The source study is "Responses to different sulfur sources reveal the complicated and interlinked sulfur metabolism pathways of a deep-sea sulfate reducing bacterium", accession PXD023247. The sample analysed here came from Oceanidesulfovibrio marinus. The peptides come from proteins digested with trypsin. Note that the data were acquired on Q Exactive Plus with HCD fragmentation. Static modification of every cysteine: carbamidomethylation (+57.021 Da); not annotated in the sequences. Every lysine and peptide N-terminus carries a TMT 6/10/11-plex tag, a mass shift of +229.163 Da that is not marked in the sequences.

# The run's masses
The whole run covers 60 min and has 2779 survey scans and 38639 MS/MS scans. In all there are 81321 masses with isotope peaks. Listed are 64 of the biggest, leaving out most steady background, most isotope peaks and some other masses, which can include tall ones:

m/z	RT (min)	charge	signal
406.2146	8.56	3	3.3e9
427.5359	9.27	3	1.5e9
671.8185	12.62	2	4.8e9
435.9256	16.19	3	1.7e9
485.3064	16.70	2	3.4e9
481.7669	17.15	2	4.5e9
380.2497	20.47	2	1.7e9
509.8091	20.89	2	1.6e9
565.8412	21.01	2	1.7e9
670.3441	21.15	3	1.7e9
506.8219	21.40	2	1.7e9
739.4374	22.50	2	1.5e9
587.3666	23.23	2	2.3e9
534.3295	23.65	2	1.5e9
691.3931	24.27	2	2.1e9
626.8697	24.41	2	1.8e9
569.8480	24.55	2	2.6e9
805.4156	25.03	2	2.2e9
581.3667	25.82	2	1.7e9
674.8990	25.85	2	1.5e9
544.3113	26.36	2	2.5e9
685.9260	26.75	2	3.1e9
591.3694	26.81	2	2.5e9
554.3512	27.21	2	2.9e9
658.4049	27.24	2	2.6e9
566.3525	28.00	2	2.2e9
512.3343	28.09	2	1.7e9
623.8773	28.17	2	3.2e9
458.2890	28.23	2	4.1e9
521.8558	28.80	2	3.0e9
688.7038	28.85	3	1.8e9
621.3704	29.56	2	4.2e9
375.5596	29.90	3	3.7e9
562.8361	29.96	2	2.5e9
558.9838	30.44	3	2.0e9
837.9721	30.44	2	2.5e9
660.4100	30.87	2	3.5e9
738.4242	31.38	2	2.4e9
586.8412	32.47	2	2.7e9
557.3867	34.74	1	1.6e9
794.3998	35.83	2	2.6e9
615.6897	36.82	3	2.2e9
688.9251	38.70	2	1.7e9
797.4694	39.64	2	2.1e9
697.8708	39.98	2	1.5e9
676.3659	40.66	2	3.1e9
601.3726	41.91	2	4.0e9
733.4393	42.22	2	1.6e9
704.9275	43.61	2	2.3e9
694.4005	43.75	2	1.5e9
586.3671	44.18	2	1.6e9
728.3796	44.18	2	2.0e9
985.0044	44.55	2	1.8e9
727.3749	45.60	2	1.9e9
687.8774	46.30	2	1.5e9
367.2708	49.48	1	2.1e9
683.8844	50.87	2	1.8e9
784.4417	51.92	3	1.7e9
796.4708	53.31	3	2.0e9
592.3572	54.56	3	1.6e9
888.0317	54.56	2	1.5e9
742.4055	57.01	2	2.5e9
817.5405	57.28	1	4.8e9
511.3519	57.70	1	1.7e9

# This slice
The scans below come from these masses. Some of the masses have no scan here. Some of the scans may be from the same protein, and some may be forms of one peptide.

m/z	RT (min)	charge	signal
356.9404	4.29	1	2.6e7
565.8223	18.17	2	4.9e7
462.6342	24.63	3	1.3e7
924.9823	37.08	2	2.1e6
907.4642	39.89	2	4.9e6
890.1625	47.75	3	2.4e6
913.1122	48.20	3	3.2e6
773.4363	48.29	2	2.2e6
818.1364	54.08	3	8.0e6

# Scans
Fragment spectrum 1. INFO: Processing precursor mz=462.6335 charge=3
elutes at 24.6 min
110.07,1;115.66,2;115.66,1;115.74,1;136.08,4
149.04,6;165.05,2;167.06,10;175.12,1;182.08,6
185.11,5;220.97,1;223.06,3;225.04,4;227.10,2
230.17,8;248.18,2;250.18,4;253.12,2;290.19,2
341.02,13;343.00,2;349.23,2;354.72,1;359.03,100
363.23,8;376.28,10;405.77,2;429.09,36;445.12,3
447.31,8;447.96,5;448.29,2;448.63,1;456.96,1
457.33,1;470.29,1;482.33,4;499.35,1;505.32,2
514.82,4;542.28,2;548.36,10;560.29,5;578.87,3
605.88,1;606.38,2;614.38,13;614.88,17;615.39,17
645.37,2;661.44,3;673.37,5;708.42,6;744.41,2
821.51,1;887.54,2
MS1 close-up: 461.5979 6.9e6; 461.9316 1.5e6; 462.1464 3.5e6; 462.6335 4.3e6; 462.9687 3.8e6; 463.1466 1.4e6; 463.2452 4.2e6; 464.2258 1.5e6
Candidates, best first:
- LRPEITAK: very high
Matched peaks: 230.17 -> intact tag | 250.18 -> b2^2 | 290.19 -> b3-NH3^2 | 354.72 -> b4-NH3^2 | 363.23 -> b4^2 | 376.28 -> y1 | 447.31 -> y2 | 470.29 -> b6^2 | 482.33 -> b2-NH3 | 499.35 -> b2 | 548.36 -> y3 | 661.44 -> y4 | 708.42 -> b4-NH3 | 821.51 -> b5-NH3 | 887.54 -> y6

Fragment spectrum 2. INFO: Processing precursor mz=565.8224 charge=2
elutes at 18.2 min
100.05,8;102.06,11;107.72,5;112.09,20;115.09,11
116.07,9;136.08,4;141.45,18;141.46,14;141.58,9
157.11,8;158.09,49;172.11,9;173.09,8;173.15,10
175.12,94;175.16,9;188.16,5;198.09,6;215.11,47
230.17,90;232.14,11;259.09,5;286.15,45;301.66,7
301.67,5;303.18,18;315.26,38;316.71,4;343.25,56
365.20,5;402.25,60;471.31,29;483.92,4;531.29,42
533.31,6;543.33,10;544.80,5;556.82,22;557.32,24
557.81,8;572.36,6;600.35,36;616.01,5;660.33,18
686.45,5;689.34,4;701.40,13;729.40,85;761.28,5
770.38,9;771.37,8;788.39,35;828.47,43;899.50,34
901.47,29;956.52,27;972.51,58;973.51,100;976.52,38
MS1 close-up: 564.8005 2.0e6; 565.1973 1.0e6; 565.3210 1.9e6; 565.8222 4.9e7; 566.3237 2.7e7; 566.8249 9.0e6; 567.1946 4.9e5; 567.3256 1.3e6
Candidates, best first:
- LQEEVAGR: very high
Matched peaks: 102.06 -> immonium E | 112.09 -> immonium R-NH3 | 157.11 -> y1-H2O | 158.09 -> y1-NH3 | 175.12 -> y1 | 215.11 -> y2-NH3 | 230.17 -> intact tag | 232.14 -> y2 | 259.09 -> int. EE | 286.15 -> y3-NH3 | 303.18 -> y3 | 315.26 -> a1 | 343.25 -> b1 | 402.25 -> y4 | 471.31 -> b2 | 531.29 -> y5 | 556.82 -> precursor-H2O^2 | 557.32 -> precursor-H2O^2 iso1 | 572.36 -> a3 | 600.35 -> b3 | 660.33 -> y6 | 701.40 -> a4 | 729.40 -> b4 | 770.38 -> y7-H2O | 771.37 -> y7-NH3 | 788.39 -> y7 | 828.47 -> b5 | 899.50 -> b6 | 956.52 -> b7

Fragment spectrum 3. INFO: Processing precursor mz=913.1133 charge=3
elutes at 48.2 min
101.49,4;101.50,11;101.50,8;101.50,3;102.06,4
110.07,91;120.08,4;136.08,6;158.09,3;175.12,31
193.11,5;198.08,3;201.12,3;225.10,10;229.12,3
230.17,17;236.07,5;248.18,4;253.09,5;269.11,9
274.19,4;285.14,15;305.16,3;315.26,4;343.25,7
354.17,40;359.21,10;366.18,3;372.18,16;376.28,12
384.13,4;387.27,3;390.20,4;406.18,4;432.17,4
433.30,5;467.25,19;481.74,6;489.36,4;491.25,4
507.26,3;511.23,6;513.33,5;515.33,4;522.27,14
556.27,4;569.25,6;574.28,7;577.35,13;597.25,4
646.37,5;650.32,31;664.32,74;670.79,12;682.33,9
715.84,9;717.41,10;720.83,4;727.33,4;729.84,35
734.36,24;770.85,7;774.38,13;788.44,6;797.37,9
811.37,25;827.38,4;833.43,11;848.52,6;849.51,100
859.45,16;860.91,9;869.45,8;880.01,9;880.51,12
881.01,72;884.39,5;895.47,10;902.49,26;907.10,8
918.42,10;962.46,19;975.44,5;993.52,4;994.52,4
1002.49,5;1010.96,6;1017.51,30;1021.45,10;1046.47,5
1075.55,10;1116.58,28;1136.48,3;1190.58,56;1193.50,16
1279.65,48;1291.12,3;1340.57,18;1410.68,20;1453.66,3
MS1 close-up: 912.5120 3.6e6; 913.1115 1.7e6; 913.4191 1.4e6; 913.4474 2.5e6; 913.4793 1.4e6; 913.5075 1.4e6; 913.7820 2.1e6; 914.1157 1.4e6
Candidates, best first:
- EYPDVELDHMYVDNAAMQLVR: very high
Matched peaks: 102.06 -> immonium E | 110.07 -> immonium H | 136.08 -> immonium Y | 158.09 -> y1-NH3 | 175.12 -> y1 | 201.12 -> int. VE-CO | 225.10 -> int. DH-CO | 229.12 -> int. VE | 230.17 -> intact tag | 253.09 -> int. DH | 269.11 -> int. HM | 274.19 -> y2 | 359.21 -> b1 | 366.18 -> int. LDH | 384.13 -> int. DHM | 387.27 -> y3 | 432.17 -> int. HMY | 515.33 -> y4 | 522.27 -> b2 | 646.37 -> y5 | 664.32 -> b9^2 | 717.41 -> y6 | 720.83 -> b10-H2O^2 | 729.84 -> b10^2 | 734.36 -> b4 | 774.38 -> y13^2 | 788.44 -> y7 | 811.37 -> b11^2 | 833.43 -> b5 | 860.91 -> b12^2 | 902.49 -> y8 | 907.10 -> precursor-H2O^3 | 918.42 -> b13^2 | 962.46 -> b6 | 975.44 -> b14^2 | 1002.49 -> y17^2 | 1010.96 -> b15^2 | 1017.51 -> y9 | 1046.47 -> b16^2 | 1075.55 -> b7 | 1116.58 -> y10 | 1190.58 -> b8 | 1279.65 -> y11 | 1410.68 -> y12

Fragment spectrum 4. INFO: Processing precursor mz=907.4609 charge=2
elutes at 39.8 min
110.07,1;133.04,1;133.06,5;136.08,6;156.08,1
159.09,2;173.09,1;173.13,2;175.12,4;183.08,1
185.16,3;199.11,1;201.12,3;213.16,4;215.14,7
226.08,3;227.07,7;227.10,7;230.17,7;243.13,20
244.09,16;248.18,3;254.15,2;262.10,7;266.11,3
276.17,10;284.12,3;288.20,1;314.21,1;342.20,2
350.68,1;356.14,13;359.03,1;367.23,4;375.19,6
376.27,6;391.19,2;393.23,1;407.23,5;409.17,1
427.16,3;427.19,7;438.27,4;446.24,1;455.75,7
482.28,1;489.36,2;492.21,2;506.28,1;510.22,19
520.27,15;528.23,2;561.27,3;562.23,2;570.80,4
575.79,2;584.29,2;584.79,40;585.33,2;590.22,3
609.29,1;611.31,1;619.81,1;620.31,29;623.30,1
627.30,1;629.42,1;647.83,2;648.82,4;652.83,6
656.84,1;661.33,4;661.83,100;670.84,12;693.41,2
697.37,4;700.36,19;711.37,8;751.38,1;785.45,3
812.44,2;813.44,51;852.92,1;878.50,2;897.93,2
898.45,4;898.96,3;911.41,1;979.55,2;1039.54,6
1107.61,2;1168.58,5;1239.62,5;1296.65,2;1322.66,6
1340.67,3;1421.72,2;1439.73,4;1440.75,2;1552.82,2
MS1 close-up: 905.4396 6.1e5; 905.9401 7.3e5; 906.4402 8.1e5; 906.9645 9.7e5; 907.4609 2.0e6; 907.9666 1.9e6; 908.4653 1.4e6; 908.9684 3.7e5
Candidates, best first:
- HAFDLPEEATVIEN: very high
Matched peaks: 110.07 -> immonium H | 133.06 -> y1 | 173.09 -> int. AT | 173.13 -> int. TV-CO | 185.16 -> int. VI-CO | 199.11 -> int. PE-CO | 201.12 -> int. TV | 213.16 -> int. VI | 215.14 -> int. IE-CO | 227.10 -> int. PE | 230.17 -> intact tag | 243.13 -> int. IE | 244.09 -> y2-H2O | 262.10 -> y2 | 314.21 -> int. TVI | 342.20 -> int. VIE | 356.14 -> int. PEE | 367.23 -> b1 | 375.19 -> y3 | 438.27 -> b2 | 520.27 -> b7^2 | 528.23 -> int. PEEAT | 575.79 -> b8-H2O^2 | 584.79 -> b8^2 | 585.33 -> b3 | 611.31 -> b9-H2O^2 | 620.31 -> b9^2 | 627.30 -> int. PEEATV | 661.83 -> b10-H2O^2 | 670.84 -> b10^2 | 700.36 -> b4 | 711.37 -> b11-H2O^2 | 785.45 -> a5 | 813.44 -> b5 | 1039.54 -> b7 | 1168.58 -> b8 | 1239.62 -> b9 | 1322.66 -> b10-H2O | 1340.67 -> b10 | 1421.72 -> b11-H2O | 1439.73 -> b11 | 1552.82 -> b12

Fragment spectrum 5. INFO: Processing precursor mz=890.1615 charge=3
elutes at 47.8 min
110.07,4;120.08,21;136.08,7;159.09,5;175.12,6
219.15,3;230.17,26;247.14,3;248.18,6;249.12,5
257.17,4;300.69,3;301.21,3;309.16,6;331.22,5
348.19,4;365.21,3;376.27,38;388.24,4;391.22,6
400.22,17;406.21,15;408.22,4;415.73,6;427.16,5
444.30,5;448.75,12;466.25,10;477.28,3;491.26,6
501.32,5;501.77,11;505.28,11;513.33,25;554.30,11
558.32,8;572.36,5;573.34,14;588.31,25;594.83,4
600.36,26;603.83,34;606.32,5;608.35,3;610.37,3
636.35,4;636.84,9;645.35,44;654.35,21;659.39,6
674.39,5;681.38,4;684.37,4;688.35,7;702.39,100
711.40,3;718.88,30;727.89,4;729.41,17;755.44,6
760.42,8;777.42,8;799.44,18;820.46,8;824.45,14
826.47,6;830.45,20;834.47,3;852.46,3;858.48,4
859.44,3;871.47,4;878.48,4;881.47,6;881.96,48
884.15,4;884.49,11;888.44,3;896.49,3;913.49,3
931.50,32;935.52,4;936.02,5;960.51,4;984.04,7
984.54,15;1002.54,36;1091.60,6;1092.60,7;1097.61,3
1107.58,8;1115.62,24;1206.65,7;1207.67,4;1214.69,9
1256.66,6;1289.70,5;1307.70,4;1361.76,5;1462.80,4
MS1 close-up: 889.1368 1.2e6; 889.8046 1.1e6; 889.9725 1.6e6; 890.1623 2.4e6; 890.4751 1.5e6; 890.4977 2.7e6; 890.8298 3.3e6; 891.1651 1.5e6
Candidates, best first:
- TLEEPPPNVTFVLATTESHK: very high
Matched peaks: 110.07 -> immonium H | 120.08 -> immonium F | 219.15 -> int. FV-CO | 230.17 -> intact tag | 247.14 -> int. FV | 249.12 -> int. TF | 257.17 -> y2^2 | 300.69 -> y3^2 | 309.16 -> int. PPN | 331.22 -> b1 | 348.19 -> int. VTF | 365.21 -> y4^2 | 376.27 -> y1 | 406.21 -> int. PPPN | 408.22 -> int. PPNV | 415.73 -> y5^2 | 444.30 -> b2 | 466.25 -> y6^2 | 501.77 -> y7^2 | 505.28 -> int. PPPNV | 513.33 -> y2 | 558.32 -> y8^2 | 573.34 -> b3 | 600.36 -> y3 | 606.32 -> int. PPPNVT | 674.39 -> a4 | 681.38 -> y10^2 | 684.37 -> b4-H2O | 702.39 -> b4 | 711.40 -> y4-H2O | 729.41 -> y4 | 799.44 -> b5 | 830.45 -> y5 | 878.48 -> b6-H2O | 884.15 -> precursor-H2O^3 | 884.49 -> precursor-NH3^3 | 896.49 -> b6 | 913.49 -> y6-H2O | 931.50 -> y6 | 984.04 -> y16^2 | 984.54 -> y16^2 iso1 | 1002.54 -> y7 | 1097.61 -> y8-H2O | 1107.58 -> b8 | 1115.62 -> y8 | 1206.65 -> b9 | 1214.69 -> y9 | 1289.70 -> b10-H2O | 1307.70 -> b10 | 1361.76 -> y10 | 1462.80 -> y11

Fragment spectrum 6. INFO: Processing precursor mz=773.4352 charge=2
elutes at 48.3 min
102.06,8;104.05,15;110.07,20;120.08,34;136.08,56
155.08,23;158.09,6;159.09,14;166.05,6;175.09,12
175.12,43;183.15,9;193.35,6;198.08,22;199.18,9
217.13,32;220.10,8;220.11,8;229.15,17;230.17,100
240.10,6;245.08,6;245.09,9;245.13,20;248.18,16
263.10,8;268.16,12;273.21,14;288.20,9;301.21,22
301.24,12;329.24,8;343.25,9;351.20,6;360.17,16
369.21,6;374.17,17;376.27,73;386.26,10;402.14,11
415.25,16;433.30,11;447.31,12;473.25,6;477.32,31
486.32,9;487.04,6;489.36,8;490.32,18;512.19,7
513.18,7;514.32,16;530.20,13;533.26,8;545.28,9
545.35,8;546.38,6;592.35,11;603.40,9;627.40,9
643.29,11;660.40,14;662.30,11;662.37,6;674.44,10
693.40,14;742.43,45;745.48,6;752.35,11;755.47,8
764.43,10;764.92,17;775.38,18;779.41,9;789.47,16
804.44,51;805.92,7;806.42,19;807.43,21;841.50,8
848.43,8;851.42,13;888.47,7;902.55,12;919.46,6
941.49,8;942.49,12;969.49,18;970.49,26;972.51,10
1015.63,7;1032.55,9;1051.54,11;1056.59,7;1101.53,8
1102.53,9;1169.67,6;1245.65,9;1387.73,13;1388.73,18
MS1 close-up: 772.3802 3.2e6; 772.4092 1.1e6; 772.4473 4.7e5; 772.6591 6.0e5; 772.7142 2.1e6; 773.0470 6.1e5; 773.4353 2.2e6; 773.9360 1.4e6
Candidates, best first:
- ANVLDVSQLW[+15.9949]R: high
Matched peaks: 158.09 -> y1-NH3 | 159.09 -> immonium W | 175.12 -> y1 | 230.17 -> intact tag | 273.21 -> a1 | 301.21 -> b1 | 360.17 -> y2-NH3 | 415.25 -> b2 | 473.25 -> y3-NH3 | 486.32 -> a3 | 514.32 -> b3 | 627.40 -> b4 | 742.43 -> b5 | 764.43 -> precursor-H2O^2 | 764.92 -> precursor-NH3^2 | 804.44 -> y6 | 841.50 -> b6 | 919.46 -> y7 | 1032.55 -> y8 | 1056.59 -> b8 | 1169.67 -> b9 | 1245.65 -> y10

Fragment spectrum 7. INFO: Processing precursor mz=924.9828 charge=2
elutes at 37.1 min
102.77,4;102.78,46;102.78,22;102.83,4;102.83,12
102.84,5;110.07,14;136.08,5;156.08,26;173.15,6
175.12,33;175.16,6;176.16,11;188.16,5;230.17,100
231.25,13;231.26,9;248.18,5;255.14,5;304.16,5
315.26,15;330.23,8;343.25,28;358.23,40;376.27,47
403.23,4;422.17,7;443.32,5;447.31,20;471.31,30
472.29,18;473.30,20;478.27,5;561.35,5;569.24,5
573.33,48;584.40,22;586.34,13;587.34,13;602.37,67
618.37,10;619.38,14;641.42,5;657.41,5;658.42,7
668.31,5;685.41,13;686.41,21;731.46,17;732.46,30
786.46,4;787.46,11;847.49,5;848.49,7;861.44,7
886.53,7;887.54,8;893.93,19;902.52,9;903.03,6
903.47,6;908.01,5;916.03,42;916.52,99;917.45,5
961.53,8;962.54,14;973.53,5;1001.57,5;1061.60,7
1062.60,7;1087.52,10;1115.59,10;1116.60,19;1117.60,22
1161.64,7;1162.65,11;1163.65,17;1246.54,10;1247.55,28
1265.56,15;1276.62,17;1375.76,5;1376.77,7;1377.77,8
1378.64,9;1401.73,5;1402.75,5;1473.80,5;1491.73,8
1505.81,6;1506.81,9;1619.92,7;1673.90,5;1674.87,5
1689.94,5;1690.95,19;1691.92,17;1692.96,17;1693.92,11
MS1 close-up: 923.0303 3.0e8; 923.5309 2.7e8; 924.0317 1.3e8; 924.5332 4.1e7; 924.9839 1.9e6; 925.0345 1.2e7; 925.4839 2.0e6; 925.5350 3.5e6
Candidates, best first:
- QLLGCTAMGDAVVER: very high
Matched peaks: 175.12 -> y1 | 230.17 -> intact tag | 304.16 -> y2 | 330.23 -> a1 | 358.23 -> b1 | 403.23 -> y3 | 443.32 -> a2 | 471.31 -> b2 | 573.33 -> y5 | 584.40 -> b3 | 641.42 -> b4 | 973.53 -> b7 | 1247.55 -> y12-H2O | 1265.56 -> y12 | 1276.62 -> b10 | 1378.64 -> y13 | 1491.73 -> y14

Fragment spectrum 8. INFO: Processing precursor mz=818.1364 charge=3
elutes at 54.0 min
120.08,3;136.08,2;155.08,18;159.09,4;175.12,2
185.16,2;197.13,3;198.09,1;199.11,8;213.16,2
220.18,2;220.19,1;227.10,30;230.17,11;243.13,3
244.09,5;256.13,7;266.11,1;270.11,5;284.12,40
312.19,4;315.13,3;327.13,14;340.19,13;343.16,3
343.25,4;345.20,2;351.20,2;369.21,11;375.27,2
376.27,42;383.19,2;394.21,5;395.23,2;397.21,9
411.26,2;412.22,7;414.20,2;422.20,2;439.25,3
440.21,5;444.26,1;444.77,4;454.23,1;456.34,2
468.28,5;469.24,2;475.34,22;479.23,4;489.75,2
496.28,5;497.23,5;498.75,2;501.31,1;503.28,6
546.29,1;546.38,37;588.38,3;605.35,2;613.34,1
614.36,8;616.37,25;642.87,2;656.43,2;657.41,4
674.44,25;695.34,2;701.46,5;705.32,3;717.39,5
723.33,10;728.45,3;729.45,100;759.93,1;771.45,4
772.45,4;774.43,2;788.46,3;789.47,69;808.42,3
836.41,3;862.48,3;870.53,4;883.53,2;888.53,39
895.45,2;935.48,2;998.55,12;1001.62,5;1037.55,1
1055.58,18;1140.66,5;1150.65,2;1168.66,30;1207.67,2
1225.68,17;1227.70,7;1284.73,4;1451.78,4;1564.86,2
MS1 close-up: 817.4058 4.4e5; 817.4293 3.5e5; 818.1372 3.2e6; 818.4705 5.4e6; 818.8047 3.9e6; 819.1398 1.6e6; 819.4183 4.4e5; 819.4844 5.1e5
Candidates, best first:
- LCLIPGDGIGPEIVN[+0.9840]QAVK: very high
Matched peaks: 155.08 -> int. PG | 185.16 -> int. IV-CO | 199.11 -> int. PE-CO | 213.16 -> int. IV | 227.10 -> int. PE | 230.17 -> intact tag | 243.13 -> int. EI | 244.09 -> int. N[+0.9840]Q | 266.11 -> int. GPE-H2O | 270.11 -> int. PGD | 284.12 -> int. GPE | 315.13 -> int. N[+0.9840]QA | 327.13 -> int. PGDG | 340.19 -> int. PEI | 343.16 -> int. VN[+0.9840]Q | 343.25 -> b1 | 376.27 -> y1 | 383.19 -> int. IPGD | 395.23 -> y5^2 | 397.21 -> int. IGPE | 414.20 -> int. VN[+0.9840]QA | 439.25 -> int. PEIV | 440.21 -> int. PGDGI | 444.77 -> y6^2 | 475.34 -> y2 | 497.23 -> int. PGDGIG | 501.31 -> y7^2 | 503.28 -> b2 | 546.38 -> y3 | 588.38 -> a3 | 605.35 -> y9-H2O^2 | 614.36 -> y9^2 | 616.37 -> b3 | 642.87 -> y10^2 | 656.43 -> y4-H2O | 657.41 -> y4-NH3 | 674.44 -> y4 | 701.46 -> a4 | 729.45 -> b4 | 772.45 -> y5-NH3 | 789.47 -> y5 | 862.48 -> y15^2 | 883.53 -> b6 | 888.53 -> y6 | 998.55 -> b7 | 1001.62 -> y7 | 1055.58 -> b8 | 1140.66 -> a9 | 1150.65 -> b9-H2O | 1168.66 -> b9 | 1207.67 -> b10-H2O | 1225.68 -> b10 | 1227.70 -> y9 | 1284.73 -> y10 | 1451.78 -> b12 | 1564.86 -> b13

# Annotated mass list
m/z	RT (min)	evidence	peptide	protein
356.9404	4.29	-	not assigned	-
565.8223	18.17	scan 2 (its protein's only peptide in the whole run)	LQEEVAGR	Ferric uptake regulation protein (A0A6P1ZFY4) (rests on one peptide)
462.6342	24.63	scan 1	LRPEITAK	leuB
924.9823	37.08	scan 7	QLLGCTAMGDAVVER	leuB
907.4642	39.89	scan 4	HAFDLPEEATVIEN	leuB
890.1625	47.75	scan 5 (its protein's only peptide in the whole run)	TLEEPPPNVTFVLATTESHK	dnaX (rests on one peptide)
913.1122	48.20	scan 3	EYPDVELDHMYVDNAAMQLVR	leuB
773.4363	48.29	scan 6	ANVLDVSQLW[+15.9949]R	leuB
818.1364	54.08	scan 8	LCLIPGDGIGPEIVN[+0.9840]QAVK	leuB

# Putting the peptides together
- Scans 1, 3, 4, 6, 7 and 8: 6 peptides of 3-isopropylmalate dehydrogenase (leuB, A0A6P1ZGP7). These scans cover residues 5-23, 120-127, 193-203, 212-232, 308-321 and 342-356 of its 358 residues.